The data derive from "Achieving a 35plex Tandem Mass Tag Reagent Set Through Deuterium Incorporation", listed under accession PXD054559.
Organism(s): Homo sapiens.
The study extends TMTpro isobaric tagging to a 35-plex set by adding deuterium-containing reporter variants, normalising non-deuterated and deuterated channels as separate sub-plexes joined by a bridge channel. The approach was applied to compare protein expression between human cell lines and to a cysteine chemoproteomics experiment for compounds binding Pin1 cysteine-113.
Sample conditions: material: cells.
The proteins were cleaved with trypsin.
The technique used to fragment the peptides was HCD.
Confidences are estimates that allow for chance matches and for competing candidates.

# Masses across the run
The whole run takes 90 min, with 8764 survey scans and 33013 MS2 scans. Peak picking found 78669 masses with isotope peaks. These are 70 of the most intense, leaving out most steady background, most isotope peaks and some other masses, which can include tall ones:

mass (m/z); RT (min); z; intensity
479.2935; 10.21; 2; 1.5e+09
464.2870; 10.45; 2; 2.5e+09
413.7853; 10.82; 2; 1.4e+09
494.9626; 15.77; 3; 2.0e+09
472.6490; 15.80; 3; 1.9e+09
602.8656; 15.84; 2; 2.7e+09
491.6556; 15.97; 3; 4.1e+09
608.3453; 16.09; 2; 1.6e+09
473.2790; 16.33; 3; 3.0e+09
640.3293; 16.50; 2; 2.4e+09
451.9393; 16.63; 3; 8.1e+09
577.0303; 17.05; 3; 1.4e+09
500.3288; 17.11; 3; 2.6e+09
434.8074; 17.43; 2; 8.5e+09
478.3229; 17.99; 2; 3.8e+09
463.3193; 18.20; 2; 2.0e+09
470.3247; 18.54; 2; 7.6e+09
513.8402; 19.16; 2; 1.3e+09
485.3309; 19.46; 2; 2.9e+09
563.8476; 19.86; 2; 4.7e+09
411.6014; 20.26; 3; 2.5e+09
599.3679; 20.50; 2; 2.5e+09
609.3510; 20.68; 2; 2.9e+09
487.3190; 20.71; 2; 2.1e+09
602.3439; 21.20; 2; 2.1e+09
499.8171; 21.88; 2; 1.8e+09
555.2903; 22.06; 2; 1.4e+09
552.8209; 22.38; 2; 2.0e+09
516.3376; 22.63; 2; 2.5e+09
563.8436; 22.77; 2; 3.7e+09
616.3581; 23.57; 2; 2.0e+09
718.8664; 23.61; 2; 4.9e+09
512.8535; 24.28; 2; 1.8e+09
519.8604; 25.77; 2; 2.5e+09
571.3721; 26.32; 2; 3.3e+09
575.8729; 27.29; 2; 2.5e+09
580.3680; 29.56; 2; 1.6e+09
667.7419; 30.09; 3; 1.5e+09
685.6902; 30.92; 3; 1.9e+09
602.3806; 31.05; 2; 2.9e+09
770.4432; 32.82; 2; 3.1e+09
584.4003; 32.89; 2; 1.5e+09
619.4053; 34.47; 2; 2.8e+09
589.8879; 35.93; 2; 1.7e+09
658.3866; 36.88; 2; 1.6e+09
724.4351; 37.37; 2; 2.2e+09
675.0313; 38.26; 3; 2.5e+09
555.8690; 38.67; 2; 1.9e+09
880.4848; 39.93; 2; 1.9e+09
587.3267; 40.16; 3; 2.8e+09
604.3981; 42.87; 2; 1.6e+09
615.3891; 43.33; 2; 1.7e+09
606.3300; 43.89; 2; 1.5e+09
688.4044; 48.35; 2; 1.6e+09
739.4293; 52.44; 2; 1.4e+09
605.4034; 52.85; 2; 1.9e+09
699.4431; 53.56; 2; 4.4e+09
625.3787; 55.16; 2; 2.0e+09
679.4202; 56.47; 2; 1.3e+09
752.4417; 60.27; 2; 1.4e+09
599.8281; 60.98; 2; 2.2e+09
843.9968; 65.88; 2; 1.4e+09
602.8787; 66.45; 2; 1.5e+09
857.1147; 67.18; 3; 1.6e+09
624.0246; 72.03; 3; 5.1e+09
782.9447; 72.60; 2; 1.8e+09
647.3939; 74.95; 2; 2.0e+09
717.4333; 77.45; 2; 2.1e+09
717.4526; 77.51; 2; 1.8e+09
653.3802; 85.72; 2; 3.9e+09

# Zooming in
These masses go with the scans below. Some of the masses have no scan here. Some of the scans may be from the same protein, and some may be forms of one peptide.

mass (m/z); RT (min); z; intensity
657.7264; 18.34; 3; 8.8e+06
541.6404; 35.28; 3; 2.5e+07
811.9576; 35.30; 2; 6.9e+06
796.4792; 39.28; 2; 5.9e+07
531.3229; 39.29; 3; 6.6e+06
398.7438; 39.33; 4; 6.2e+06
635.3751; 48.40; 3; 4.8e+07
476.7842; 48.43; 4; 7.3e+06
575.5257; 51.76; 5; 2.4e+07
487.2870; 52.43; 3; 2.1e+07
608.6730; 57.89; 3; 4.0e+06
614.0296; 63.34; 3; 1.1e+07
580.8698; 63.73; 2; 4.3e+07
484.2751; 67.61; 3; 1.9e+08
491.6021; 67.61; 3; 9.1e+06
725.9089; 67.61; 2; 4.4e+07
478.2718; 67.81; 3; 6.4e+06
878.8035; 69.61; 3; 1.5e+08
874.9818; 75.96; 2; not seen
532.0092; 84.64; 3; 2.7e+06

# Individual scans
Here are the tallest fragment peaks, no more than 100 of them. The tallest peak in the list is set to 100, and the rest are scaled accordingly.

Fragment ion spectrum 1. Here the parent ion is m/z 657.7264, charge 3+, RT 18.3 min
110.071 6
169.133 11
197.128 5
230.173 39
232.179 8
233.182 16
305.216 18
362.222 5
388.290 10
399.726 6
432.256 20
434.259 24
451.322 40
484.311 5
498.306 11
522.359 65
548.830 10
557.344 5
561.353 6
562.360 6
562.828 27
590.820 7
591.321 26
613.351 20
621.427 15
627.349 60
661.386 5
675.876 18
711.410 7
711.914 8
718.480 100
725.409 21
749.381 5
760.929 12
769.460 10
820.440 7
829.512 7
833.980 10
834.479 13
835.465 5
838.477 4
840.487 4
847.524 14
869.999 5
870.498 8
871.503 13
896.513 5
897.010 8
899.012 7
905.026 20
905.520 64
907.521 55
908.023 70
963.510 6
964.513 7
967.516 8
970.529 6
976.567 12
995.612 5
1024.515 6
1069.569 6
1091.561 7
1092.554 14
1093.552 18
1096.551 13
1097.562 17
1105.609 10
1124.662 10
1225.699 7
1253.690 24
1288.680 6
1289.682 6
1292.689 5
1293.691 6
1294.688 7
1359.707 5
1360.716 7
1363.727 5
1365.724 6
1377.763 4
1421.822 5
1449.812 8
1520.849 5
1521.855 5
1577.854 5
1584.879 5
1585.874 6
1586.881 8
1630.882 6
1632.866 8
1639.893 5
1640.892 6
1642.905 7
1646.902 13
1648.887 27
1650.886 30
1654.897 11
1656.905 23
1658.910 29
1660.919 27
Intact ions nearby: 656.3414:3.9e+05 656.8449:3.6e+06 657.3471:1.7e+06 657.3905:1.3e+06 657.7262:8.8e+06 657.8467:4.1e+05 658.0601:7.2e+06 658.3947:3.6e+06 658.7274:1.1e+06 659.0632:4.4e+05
Sequence: [+304.2071]-EK[+304.2071]EEEPVAK[+304.2071]
ID confidence: almost certain, 99%
Labelled peaks: 451.322 (y1); 522.359 (y2); 621.427 (y3); 718.480 (y4); 847.524 (y5); 976.567 (y6); 1105.609 (y7); 769.460 (y8^2); 434.259 (b1); 995.612 (b3); 498.306 (b3^2); 562.828 (b4^2); 1253.690 (b5); 627.349 (b5^2); 675.876 (b6^2); 1449.812 (b7); 725.409 (b7^2); 1520.849 (b8); 760.929 (b8^2); 829.512 (y5-H2O); 1225.699 (a5); 1421.822 (a7); 820.440 (int(K[+304.2071]EEE)); 305.216 (cleaved tag); 1521.855 (b8 isotope)

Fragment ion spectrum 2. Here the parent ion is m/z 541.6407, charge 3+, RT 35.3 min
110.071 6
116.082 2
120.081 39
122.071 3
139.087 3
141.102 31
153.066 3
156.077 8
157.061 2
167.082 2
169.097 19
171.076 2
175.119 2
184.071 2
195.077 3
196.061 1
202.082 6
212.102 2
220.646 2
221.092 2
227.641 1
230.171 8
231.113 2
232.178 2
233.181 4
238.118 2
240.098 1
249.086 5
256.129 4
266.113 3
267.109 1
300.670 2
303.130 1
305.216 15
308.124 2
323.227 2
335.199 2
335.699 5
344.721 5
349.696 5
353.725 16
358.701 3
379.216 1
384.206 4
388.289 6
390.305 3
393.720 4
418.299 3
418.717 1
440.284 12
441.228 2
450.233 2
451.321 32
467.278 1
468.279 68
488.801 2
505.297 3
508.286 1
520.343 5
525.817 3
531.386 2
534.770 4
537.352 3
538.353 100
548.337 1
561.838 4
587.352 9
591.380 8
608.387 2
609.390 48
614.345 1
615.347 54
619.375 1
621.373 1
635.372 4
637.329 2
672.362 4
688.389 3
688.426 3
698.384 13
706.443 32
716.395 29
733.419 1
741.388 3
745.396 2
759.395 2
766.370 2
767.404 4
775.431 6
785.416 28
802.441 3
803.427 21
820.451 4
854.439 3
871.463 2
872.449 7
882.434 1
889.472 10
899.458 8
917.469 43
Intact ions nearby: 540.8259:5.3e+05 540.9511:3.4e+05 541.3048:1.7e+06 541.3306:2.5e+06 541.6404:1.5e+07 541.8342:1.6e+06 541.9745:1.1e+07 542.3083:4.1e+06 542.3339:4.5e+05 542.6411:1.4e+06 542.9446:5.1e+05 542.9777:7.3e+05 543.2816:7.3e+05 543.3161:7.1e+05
Sequence: [+304.2071]-YFTSNPASK[+304.2071]
ID confidence: almost certain, 99%
Labelled peaks: 451.321 (y1); 538.353 (y2); 609.390 (y3); 706.443 (y4); 353.725 (y4^2); 468.279 (b1); 615.347 (b2); 716.395 (b3); 803.427 (b4); 917.469 (b5); 520.343 (y2-H2O); 591.380 (y3-H2O); 688.426 (y4-H2O); 344.721 (y4-H2O^2); 698.384 (b3-H2O); 785.416 (b4-H2O); 899.458 (b5-H2O); 440.284 (a1); 587.352 (a2); 775.431 (a4); 889.472 (a5); 141.102 (int(PA-CO)); 169.097 (int(PA)); 184.071 (int(SN-H2O)); 202.082 (int(SN)); 212.102 (int(NP)); 238.118 (int(PAS-H2O)); 256.129 (int(PAS)); 303.130 (int(TSN)); 120.081 (imm(F)); 305.216 (cleaved tag)

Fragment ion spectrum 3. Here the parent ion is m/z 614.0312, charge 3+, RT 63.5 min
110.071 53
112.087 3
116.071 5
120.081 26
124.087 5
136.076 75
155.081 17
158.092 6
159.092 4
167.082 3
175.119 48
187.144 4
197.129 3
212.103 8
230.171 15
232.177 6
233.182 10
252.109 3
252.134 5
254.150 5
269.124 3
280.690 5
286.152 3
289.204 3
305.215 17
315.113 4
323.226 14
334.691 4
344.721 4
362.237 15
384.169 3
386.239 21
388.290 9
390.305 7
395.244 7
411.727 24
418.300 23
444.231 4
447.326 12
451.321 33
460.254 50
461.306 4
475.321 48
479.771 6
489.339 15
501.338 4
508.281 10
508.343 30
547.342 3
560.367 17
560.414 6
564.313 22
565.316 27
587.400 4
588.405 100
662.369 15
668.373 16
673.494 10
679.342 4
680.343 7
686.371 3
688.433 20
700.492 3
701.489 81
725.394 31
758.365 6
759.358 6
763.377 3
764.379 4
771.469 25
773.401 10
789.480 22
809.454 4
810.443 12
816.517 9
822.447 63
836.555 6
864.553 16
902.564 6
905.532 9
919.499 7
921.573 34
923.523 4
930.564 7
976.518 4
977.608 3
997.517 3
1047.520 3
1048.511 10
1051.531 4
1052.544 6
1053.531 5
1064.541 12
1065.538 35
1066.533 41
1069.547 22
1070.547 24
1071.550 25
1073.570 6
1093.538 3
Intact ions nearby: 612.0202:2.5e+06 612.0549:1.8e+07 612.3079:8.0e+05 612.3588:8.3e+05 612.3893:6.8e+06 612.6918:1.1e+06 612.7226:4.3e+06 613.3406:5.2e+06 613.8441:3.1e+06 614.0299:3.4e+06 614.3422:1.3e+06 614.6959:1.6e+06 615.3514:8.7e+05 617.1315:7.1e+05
Sequence: [+304.2071]-GILLYGPPGC[+57.0215]GK[+304.2071]
ID confidence: highly likely, 90%
Labelled peaks: 451.321 (y1); 508.343 (y2); 668.373 (y3); 334.691 (y3^2); 725.394 (y4); 822.447 (y5); 411.727 (y5^2); 919.499 (y6); 460.254 (y6^2); 976.518 (y7); 362.237 (b1); 475.321 (b2); 588.405 (b3); 701.489 (b4); 864.553 (b5); 921.573 (b6); 447.326 (a2); 560.414 (a3); 673.494 (a4); 836.555 (a5); 155.081 (int(GP)); 252.134 (int(GPP)); 315.113 (int(PGC[+57.0215])); 136.076 (imm(Y)); 305.215 (cleaved tag)

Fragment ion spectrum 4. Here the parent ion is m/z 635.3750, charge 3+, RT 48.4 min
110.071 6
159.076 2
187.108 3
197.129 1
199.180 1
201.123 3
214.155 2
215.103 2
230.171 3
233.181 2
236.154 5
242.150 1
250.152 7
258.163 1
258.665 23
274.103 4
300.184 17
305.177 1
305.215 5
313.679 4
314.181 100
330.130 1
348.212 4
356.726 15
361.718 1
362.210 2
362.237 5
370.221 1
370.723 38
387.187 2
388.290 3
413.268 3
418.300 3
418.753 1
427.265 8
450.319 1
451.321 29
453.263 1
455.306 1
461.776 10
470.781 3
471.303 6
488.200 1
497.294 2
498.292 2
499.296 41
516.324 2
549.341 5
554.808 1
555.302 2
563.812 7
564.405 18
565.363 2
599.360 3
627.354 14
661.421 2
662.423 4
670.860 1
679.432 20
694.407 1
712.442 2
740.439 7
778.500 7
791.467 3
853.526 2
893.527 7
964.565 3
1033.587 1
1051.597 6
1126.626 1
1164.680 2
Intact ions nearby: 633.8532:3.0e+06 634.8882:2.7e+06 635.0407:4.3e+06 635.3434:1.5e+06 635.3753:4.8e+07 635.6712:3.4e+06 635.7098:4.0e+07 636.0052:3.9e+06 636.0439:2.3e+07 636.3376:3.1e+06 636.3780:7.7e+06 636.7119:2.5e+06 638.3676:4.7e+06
Sequence: [+304.2071]-GHQLLSADVDIK[+304.2071]
ID confidence: almost certain, 99%
Labelled peaks: 451.321 (y1); 564.405 (y2); 679.432 (y3); 778.500 (y4); 893.527 (y5); 964.565 (y6); 1051.597 (y7); 1164.680 (y8); 362.237 (b1); 499.296 (b2); 250.152 (b2^2); 627.354 (b3); 314.181 (b3^2); 740.439 (b4); 370.723 (b4^2); 853.526 (b5); 427.265 (b5^2); 470.781 (b6^2); 1126.626 (b8); 563.812 (b8^2); 670.860 (b10^2); 661.421 (y3-H2O); 1033.587 (y7-H2O); 694.407 (y10-H2O^2); 305.177 (b3-H2O^2); 361.718 (b4-H2O^2); 362.210 (b4-NH3^2); 418.753 (b5-NH3^2); 461.776 (b6-H2O^2); 497.294 (b7-H2O^2); 554.808 (b8-H2O^2); 555.302 (b8-NH3^2); 471.303 (a2); 599.360 (a3); 712.442 (a4); 159.076 (int(SA)); 187.108 (int(DV-CO)); 201.123 (int(LS)); 214.155 (int(QL-CO)); 215.103 (int(DV)); 242.150 (int(QL)); 274.103 (int(SAD)); 330.130 (int(DVD)); 387.187 (int(LSAD)); 110.071 (imm(H)); 305.215 (cleaved tag)

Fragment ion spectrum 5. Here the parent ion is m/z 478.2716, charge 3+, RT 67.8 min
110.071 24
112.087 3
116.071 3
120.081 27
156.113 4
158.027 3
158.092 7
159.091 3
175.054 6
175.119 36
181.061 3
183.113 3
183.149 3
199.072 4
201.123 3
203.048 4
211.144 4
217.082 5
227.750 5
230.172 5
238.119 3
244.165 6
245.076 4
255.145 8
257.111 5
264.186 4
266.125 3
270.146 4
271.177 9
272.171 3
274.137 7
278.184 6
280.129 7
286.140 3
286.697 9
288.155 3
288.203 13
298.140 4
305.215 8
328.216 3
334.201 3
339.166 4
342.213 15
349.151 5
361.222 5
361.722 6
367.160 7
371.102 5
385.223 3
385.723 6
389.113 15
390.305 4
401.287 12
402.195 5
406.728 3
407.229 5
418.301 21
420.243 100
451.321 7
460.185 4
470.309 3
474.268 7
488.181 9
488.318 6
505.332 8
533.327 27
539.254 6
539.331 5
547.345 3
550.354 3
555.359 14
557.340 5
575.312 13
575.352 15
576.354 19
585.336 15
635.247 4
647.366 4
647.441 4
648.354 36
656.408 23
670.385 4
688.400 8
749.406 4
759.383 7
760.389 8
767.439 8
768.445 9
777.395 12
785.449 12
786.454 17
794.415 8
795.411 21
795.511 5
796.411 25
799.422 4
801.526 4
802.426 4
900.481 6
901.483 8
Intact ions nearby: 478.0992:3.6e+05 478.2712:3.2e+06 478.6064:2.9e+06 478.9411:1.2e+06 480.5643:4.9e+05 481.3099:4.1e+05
Sequence: [+304.2071]-DIDEVS[-18.0106]SLLR
ID confidence: more likely than not, 75%
Close rivals: [+304.2071]-DIDEVSS[-18.0106]LLR [less likely, 10%]
The fragments leave the site open.
Labelled peaks for the first candidate: 175.119 (y1); 288.203 (y2); 401.287 (y3); 488.318 (y4); 557.340 (y5); 656.408 (y6); 785.449 (y7); 900.481 (y8); 420.243 (b1); 533.327 (b2); 648.354 (b3); 777.395 (b4); 158.092 (y1-NH3); 271.177 (y2-NH3); 470.309 (y4-H2O); 539.331 (y5-H2O); 767.439 (y7-H2O); 759.383 (b4-H2O); 505.332 (a2); 270.146 (int(S[-18.0106]SL)); 280.129 (int(EVS[-18.0106]-H2O)); 298.140 (int(EVS[-18.0106])); 112.087 (imm(R-NH3)); 305.215 (cleaved tag)

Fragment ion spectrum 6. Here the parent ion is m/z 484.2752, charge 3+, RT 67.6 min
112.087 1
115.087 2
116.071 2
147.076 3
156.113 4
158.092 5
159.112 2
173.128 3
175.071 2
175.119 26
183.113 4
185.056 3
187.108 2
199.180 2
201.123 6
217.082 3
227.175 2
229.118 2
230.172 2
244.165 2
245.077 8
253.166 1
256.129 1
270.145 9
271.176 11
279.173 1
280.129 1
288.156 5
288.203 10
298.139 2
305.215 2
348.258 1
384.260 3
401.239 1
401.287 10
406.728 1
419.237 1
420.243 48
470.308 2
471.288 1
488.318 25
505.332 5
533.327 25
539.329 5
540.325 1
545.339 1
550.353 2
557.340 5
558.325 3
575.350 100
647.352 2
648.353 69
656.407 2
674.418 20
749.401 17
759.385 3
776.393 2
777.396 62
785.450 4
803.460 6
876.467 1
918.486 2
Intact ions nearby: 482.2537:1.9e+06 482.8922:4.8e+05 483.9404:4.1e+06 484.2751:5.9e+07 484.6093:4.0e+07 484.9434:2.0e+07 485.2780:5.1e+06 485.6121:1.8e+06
Sequence: [+304.2071]-DIDEVSSLLR
ID confidence: almost certain, 99%
Labelled peaks: 175.119 (y1); 288.203 (y2); 401.287 (y3); 488.318 (y4); 575.350 (y5); 674.418 (y6); 803.460 (y7); 918.486 (y8); 420.243 (b1); 533.327 (b2); 648.353 (b3); 777.396 (b4); 876.467 (b5); 158.092 (y1-NH3); 271.176 (y2-NH3); 384.260 (y3-NH3); 470.308 (y4-H2O); 471.288 (y4-NH3); 557.340 (y5-H2O); 558.325 (y5-NH3); 279.173 (y5-H2O^2); 656.407 (y6-H2O); 785.450 (y7-H2O); 759.385 (b4-H2O); 505.332 (a2); 749.401 (a4); 147.076 (int(SS-CO)); 159.112 (int(VS-CO)); 173.128 (int(SL-CO)); 175.071 (int(SS)); 183.113 (int(SL-H2O)); 187.108 (int(VS)); 199.180 (int(LL-CO)); 201.123 (int(SL)); 217.082 (int(DE-CO)); 227.175 (int(LL)); 229.118 (int(ID)); 245.077 (int(DE)); 270.145 (int(SSL-H2O)); 288.156 (int(SSL)); 401.239 (int(SSLL)); 112.087 (imm(R-NH3)); 305.215 (cleaved tag)

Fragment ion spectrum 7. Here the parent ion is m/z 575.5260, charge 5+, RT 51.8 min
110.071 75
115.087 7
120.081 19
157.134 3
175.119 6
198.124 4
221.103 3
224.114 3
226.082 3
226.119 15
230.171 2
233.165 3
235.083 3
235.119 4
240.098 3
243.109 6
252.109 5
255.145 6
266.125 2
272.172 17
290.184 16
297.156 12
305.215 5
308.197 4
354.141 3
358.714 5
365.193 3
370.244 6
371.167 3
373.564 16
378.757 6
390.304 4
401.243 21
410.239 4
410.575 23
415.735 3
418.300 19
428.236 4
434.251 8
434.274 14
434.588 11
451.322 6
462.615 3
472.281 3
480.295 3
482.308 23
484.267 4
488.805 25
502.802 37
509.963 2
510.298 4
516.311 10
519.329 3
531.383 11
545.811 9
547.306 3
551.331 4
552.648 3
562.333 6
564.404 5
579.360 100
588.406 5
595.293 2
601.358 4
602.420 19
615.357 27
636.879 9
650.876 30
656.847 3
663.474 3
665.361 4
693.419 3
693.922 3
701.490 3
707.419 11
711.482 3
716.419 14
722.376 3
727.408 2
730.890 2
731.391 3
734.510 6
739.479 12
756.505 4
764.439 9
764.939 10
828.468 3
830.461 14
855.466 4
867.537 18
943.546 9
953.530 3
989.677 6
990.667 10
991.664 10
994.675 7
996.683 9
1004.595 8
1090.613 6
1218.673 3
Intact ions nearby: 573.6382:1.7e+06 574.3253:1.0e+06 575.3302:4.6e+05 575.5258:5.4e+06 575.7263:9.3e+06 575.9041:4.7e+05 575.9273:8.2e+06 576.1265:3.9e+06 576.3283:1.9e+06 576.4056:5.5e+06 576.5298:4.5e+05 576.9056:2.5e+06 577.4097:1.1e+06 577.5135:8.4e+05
Sequence: [+304.2071]-LLAHQHPQAINQQFLNHPPIPR
ID confidence: almost certain, 99%
Labelled peaks: 175.119 (y1); 272.172 (y2); 482.308 (y4); 579.360 (y5); 290.184 (y5^2); 716.419 (y6); 358.714 (y6^2); 830.461 (y7); 415.735 (y7^2); 943.546 (y8); 472.281 (y8^2); 1090.613 (y9); 545.811 (y9^2); 1218.673 (y10); 730.890 (y12^2); 418.300 (b1); 531.383 (b2); 602.420 (b3); 739.479 (b4); 370.244 (b4^2); 867.537 (b5); 434.274 (b5^2); 1004.595 (b6); 502.802 (b6^2); 551.331 (b7^2); 615.357 (b8^2); 410.575 (b8^3); 650.876 (b9^2); 434.251 (b9^3); 707.419 (b10^2); 764.439 (b11^2); 509.963 (b11^3); 828.468 (b12^2); 552.648 (b12^3); 255.145 (y2-NH3); 562.333 (y5-NH3); 665.361 (y11-NH3^2); 722.376 (y12-NH3^2); 390.304 (a1); 711.482 (a4); 198.124 (int(PQ-CO)); 224.114 (int(NH-CO)); 226.119 (int(PQ)); 235.119 (int(HP)); 243.109 (int(NQ)); 252.109 (int(NH)); 266.125 (int(HQ)); 297.156 (int(PQA)); 308.197 (int(PPI)); 365.193 (int(LNH)); 371.167 (int(NQQ)); 410.239 (int(PQAI)); 110.071 (imm(H)); 120.081 (imm(F)); 305.215 (cleaved tag); 434.588 (b9^3 isotope); 510.298 (b11^3 isotope); 731.391 (y12^2 isotope); 764.939 (b11^2 isotope)

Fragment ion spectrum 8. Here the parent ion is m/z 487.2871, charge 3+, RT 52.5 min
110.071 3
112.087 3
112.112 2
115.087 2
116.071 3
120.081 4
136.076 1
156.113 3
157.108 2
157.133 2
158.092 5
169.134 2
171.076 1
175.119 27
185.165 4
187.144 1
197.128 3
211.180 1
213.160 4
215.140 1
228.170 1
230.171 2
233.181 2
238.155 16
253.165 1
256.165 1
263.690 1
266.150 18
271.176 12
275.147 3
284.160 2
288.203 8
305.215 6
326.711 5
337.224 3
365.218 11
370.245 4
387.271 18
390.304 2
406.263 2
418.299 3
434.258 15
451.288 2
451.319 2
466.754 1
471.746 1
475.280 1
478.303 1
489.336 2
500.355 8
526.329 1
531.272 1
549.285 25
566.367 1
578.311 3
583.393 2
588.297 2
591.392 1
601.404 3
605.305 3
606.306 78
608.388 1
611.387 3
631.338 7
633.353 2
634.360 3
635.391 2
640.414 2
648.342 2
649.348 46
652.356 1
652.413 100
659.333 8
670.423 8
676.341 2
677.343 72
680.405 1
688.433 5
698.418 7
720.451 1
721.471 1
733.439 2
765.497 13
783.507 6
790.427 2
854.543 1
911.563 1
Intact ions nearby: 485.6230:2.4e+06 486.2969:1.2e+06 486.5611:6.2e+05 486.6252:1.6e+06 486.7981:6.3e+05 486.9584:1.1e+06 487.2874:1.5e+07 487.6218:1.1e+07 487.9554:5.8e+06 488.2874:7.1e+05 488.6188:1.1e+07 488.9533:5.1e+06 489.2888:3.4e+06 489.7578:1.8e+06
Sequence: [+304.2071]-EDGAIST[-18.0106]IVLR
ID confidence: about even, 60%
Close rivals: [+304.2071]-EDGAIS[-18.0106]TIVLR [less likely, 30%]
The fragments leave the site open.
Labelled peaks for the first candidate: 175.119 (y1); 288.203 (y2); 387.271 (y3); 500.355 (y4); 583.393 (y5); 670.423 (y6); 783.507 (y7); 854.543 (y8); 911.563 (y9); 434.258 (b1); 549.285 (b2); 606.306 (b3); 677.343 (b4); 790.427 (b5); 157.108 (y1-H2O); 158.092 (y1-NH3); 271.176 (y2-NH3); 370.245 (y3-NH3); 566.367 (y5-NH3); 652.413 (y6-H2O); 326.711 (y6-H2O^2); 765.497 (y7-H2O); 531.272 (b2-H2O); 588.297 (b3-H2O); 659.333 (b4-H2O); 406.263 (a1); 578.311 (a3); 649.348 (a4); 169.134 (int(T[-18.0106]I-CO)); 171.076 (int(ST[-18.0106])); 185.165 (int(IV-CO)); 197.128 (int(T[-18.0106]I)); 213.160 (int(IV)); 266.150 (int(IST[-18.0106]-H2O)); 284.160 (int(IST[-18.0106])); 112.087 (imm(R-NH3)); 305.215 (cleaved tag)

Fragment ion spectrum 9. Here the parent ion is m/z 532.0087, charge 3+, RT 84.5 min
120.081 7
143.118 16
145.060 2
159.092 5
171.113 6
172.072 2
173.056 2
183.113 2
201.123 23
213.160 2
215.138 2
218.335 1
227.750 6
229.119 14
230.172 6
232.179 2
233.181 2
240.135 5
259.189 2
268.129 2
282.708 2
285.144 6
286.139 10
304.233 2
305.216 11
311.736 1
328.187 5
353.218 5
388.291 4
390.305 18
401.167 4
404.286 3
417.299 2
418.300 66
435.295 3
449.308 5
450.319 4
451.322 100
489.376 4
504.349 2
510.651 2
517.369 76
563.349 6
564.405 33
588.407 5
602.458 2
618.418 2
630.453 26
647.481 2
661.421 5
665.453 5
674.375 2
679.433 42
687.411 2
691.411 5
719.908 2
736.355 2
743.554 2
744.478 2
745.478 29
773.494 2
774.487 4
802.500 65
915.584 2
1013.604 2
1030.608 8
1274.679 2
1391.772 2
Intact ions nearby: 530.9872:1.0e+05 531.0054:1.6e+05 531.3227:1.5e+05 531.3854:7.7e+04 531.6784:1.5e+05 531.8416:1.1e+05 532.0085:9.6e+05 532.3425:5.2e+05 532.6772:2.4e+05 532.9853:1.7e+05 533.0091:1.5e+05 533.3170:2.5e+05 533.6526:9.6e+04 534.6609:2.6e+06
Sequence: [+304.2071]-IVLN[+0.9840]GIDLK[+304.2071]
ID confidence: almost certain, 99%
Labelled peaks: 451.322 (y1); 564.405 (y2); 282.708 (y2^2); 679.433 (y3); 418.300 (b1); 517.369 (b2); 630.453 (b3); 745.478 (b4); 802.500 (b5); 915.584 (b6); 1030.608 (b7); 661.421 (y3-H2O); 390.305 (a1); 489.376 (a2); 602.458 (a3); 143.118 (int(GI-CO)); 145.060 (int(N[+0.9840]G-CO)); 171.113 (int(GI)); 173.056 (int(N[+0.9840]G)); 201.123 (int(LN[+0.9840]-CO)); 213.160 (int(VL)); 229.119 (int(LN[+0.9840])); 286.139 (int(LN[+0.9840]G)); 328.187 (int(VLN[+0.9840])); 401.167 (int(N[+0.9840]GID)); 305.216 (cleaved tag)

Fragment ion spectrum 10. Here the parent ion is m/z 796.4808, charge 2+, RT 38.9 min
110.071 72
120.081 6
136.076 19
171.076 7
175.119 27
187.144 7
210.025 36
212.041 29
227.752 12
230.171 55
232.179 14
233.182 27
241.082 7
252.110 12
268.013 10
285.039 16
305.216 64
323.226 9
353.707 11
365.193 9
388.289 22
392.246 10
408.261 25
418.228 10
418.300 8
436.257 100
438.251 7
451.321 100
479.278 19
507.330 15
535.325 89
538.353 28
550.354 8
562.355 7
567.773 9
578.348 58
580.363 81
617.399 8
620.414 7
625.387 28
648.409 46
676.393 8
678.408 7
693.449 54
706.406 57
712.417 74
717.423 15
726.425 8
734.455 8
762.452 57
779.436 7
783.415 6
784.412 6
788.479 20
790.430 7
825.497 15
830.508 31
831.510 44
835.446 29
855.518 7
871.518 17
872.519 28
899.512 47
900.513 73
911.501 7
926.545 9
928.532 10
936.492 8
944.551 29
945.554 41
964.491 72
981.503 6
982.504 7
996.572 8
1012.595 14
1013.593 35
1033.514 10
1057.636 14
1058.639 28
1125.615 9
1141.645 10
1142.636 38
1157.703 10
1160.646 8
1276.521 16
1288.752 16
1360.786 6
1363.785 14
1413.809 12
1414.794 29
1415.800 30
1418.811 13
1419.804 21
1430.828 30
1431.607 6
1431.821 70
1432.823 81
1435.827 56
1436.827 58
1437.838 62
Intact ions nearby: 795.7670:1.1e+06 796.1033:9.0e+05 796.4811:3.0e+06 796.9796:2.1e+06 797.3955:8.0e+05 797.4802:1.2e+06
Sequence: [+304.2071]-MVINHLEK[+304.2071]
ID confidence: almost certain, 99%
Labelled peaks: 451.321 (y1); 580.363 (y2); 693.449 (y3); 830.508 (y4); 944.551 (y5); 1057.636 (y6); 436.257 (b1); 535.325 (b2); 648.409 (b3); 762.452 (b4); 899.512 (b5); 1012.595 (b6); 1141.645 (b7); 562.355 (y2-H2O); 926.545 (y5-H2O); 408.261 (a1); 507.330 (a2); 620.414 (a3); 734.455 (a4); 871.518 (a5); 365.193 (int(INH)); 110.071 (imm(H)); 305.216 (cleaved tag)

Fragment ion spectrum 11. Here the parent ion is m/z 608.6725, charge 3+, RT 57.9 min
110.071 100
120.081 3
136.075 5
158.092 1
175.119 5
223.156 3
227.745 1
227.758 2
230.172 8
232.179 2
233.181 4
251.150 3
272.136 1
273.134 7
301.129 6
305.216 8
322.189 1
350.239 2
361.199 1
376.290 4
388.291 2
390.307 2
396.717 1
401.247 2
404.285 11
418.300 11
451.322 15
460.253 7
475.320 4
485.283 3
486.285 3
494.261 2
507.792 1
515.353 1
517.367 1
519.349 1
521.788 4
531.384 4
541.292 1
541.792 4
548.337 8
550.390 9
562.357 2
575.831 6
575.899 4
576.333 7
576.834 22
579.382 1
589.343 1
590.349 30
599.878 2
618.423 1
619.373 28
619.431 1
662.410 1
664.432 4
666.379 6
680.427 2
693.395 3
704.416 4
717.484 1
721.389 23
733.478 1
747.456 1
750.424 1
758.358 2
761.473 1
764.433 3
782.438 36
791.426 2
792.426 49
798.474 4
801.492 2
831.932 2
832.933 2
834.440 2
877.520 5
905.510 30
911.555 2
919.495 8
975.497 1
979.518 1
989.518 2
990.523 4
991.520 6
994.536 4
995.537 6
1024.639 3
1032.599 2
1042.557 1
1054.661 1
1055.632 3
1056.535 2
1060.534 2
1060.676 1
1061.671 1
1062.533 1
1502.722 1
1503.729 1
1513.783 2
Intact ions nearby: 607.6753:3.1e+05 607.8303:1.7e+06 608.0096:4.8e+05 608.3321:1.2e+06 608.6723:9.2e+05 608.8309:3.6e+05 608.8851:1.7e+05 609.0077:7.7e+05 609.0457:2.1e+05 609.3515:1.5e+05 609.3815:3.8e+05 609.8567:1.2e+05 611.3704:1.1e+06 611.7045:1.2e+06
Sequence: [+304.2071]-VADMALHYAN[-17.0265]K[+304.2071]
ID confidence: more likely than not, 75%
Labelled peaks: 451.322 (y1); 548.337 (y2); 619.373 (y3); 782.438 (y4); 919.495 (y5); 460.253 (y5^2); 404.285 (b1); 475.320 (b2); 590.349 (b3); 721.389 (b4); 792.426 (b5); 905.510 (b6); 521.788 (b7^2); 764.433 (y4-H2O); 376.290 (a1); 562.357 (a3); 693.395 (a4); 877.520 (a6); 223.156 (int(LH-CO)); 251.150 (int(LH)); 273.134 (int(HY-CO)); 301.129 (int(HY)); 322.189 (int(ALH)); 110.071 (imm(H)); 136.075 (imm(Y)); 305.216 (cleaved tag)

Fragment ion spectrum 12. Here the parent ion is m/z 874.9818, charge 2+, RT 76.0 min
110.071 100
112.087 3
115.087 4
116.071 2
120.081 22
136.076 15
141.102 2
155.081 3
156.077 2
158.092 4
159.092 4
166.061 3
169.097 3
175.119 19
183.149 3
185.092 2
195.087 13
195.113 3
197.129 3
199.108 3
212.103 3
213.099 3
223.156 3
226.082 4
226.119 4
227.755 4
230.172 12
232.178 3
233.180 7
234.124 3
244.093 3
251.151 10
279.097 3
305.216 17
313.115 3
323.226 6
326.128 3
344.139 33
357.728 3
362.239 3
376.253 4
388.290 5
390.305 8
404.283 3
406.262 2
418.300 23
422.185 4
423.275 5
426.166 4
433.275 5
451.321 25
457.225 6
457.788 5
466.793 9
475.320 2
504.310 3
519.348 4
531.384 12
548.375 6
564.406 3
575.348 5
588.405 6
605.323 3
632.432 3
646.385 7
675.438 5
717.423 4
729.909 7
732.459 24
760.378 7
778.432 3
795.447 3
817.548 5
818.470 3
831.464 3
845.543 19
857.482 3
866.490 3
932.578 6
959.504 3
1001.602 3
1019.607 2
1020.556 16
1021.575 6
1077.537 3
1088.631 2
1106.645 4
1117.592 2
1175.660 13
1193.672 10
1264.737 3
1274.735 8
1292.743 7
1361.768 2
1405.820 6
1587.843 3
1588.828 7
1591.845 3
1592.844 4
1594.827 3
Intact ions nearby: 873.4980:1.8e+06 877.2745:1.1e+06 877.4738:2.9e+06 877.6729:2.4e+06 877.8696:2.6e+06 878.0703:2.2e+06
Sequence: [+304.2071]-ILGSGISSSSVLHGM
ID confidence: almost certain, 99%
Labelled peaks: 344.139 (y3); 457.225 (y4); 418.300 (b1); 531.384 (b2); 588.405 (b3); 675.438 (b4); 732.459 (b5); 845.543 (b6); 932.578 (b7); 1019.607 (b8); 1106.645 (b9); 1193.672 (b10); 1292.743 (b11); 1405.820 (b12); 326.128 (y3-H2O); 1001.602 (b8-H2O); 1088.631 (b9-H2O); 1175.660 (b10-H2O); 1274.735 (b11-H2O); 390.305 (a1); 817.548 (a6); 195.087 (int(HG)); 223.156 (int(LH-CO)); 251.151 (int(LH)); 110.071 (imm(H)); 305.216 (cleaved tag)

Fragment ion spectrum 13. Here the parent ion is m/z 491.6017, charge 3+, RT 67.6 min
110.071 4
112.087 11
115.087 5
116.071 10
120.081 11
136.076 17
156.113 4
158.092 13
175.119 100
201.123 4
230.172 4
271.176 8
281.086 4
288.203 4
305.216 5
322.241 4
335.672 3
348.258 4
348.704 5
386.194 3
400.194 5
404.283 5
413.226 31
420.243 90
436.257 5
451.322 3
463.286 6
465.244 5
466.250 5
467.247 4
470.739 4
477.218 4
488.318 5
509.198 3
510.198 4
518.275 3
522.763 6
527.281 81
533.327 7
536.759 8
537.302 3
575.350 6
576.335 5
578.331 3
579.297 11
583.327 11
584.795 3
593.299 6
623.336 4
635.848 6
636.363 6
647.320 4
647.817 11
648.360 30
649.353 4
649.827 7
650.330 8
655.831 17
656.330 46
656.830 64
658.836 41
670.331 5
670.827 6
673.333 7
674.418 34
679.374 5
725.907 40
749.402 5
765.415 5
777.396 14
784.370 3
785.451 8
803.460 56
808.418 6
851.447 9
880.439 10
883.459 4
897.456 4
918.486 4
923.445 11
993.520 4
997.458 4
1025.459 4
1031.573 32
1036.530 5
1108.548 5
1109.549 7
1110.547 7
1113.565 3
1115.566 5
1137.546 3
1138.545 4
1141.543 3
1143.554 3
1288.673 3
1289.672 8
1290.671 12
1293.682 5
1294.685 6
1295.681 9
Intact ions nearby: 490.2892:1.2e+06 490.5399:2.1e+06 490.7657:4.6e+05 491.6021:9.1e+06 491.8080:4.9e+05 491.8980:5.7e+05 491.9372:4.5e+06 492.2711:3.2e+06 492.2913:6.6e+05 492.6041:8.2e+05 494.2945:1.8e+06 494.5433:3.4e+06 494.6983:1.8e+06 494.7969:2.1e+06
Relative to scan 6, the neutral mass is about 21.98 Da heavier. The peaks in common include scan 6's b1, b2, y1, y2, y4, y5, y6 and y7. Shifted by that mass: that scan's b3 to 670.331.
Sequence: [+304.2071]-DIDEVSSLLR + a sodium ion in place of a proton (+21.982 Da) (site open)
ID confidence: highly likely, 90%
Labelled peaks: 175.119 (y1); 288.203 (y2); 488.318 (y4); 575.350 (y5); 674.418 (y6); 803.460 (y7); 470.739 (y8^2); 527.281 (y9^2); 420.243 (b1); 533.327 (b2); 670.331 (b3); 158.092 (y1-NH3); 271.176 (y2-NH3); 785.451 (y7-H2O); 923.445 (y8-NH3); 1036.530 (y9-NH3); 518.275 (y9-H2O^2); 880.439 (b5-H2O); 112.087 (imm(R-NH3)); 305.216 (cleaved tag)

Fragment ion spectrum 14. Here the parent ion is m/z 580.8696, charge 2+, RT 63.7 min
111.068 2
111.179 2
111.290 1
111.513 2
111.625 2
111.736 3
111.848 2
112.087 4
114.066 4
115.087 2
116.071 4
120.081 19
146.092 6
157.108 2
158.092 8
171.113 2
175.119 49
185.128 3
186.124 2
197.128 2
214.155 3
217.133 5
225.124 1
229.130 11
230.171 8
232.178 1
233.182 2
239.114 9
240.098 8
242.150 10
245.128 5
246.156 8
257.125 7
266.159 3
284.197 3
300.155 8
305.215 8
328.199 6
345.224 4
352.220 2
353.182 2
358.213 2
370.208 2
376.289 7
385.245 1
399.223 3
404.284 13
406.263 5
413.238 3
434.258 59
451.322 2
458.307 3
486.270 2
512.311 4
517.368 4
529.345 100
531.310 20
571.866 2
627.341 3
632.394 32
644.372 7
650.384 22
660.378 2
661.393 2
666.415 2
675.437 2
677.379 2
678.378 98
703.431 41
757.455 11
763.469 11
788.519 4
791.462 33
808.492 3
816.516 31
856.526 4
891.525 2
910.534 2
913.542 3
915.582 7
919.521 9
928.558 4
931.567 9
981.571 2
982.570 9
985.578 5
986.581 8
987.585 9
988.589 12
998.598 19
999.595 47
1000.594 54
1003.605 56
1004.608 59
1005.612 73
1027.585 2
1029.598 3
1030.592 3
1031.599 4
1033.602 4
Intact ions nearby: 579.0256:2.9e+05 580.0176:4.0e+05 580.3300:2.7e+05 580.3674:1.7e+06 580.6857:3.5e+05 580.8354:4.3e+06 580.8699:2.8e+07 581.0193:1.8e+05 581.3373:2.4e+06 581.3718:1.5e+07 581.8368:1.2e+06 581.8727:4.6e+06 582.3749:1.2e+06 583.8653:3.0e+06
Sequence: [+304.2071]-VLDALVAR
ID confidence: almost certain, 99%
Labelled peaks: 175.119 (y1); 246.156 (y2); 345.224 (y3); 458.307 (y4); 529.345 (y5); 644.372 (y6); 757.455 (y7); 404.284 (b1); 517.368 (b2); 632.394 (b3); 703.431 (b4); 816.516 (b5); 915.582 (b6); 157.108 (y1-H2O); 158.092 (y1-NH3); 229.130 (y2-NH3); 328.199 (y3-NH3); 627.341 (y6-NH3); 376.289 (a1); 675.437 (a4); 788.519 (a5); 571.866 (parent-H2O^2); 284.197 (int(ALV)); 300.155 (int(LDA)); 399.223 (int(DALV)); 413.238 (int(LDAL)); 112.087 (imm(R-NH3)); 305.215 (cleaved tag)

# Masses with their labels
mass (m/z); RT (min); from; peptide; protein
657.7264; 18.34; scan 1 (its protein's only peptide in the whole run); [+304.2071]-EK[+304.2071]EEEPVAK[+304.2071]; HMCES (rests on one peptide)
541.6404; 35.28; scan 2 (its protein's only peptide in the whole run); [+304.2071]-YFTSNPASK[+304.2071]; PARL (rests on one peptide)
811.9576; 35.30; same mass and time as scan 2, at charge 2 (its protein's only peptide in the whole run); [+304.2071]-YFTSNPASK[+304.2071]; PARL (rests on one peptide)
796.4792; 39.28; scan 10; [+304.2071]-MVINHLEK[+304.2071]; CCT8
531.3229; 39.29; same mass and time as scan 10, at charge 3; [+304.2071]-MVINHLEK[+304.2071]; CCT8
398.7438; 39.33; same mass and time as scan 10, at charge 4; [+304.2071]-MVINHLEK[+304.2071]; CCT8
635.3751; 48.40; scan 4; [+304.2071]-GHQLLSADVDIK[+304.2071]; NSF
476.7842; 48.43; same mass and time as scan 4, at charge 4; [+304.2071]-GHQLLSADVDIK[+304.2071]; NSF
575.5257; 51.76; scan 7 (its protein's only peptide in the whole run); [+304.2071]-LLAHQHPQAINQQFLNHPPIPR; SATB2 (rests on one peptide)
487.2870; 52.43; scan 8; [+304.2071]-EDGAIST[-18.0106]IVLR (site uncertain); CCT8
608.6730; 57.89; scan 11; [+304.2071]-VADMALHYAN[-17.0265]K[+304.2071] (uncertain); CCT8, if the peptide is right
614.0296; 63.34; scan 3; [+304.2071]-GILLYGPPGC[+57.0215]GK[+304.2071]; NSF
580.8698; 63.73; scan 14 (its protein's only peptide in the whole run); [+304.2071]-VLDALVAR; TRAPPC5 (rests on one peptide)
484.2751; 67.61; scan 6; [+304.2071]-DIDEVSSLLR; CCT8
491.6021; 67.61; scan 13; [+304.2071]-DIDEVSSLLR with a sodium ion in place of a proton (+21.982 Da) (unlocalised); CCT8
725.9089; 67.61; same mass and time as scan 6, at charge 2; [+304.2071]-DIDEVSSLLR; CCT8
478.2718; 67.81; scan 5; [+304.2071]-DIDEVS[-18.0106]SLLR (site uncertain); CCT8
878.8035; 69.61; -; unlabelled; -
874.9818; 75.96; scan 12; [+304.2071]-ILGSGISSSSVLHGM; CCT8
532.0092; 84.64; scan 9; [+304.2071]-IVLN[+0.9840]GIDLK[+304.2071]; OGT

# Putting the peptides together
- Scans 3 and 4: 2 peptides of Vesicle-fusing ATPase (NSF, P46459). These scans cover residues 255-266 and 416-427 of its 744 residues.
- Scans 5, 6, 8, 10, 12 and 13: 4 peptides of T-complex protein 1 subunit theta (CCT8, P50990). These scans cover residues 55-62, 156-165, 207-221 and 368-378 of its 548 residues. Scan 11 may belong here too.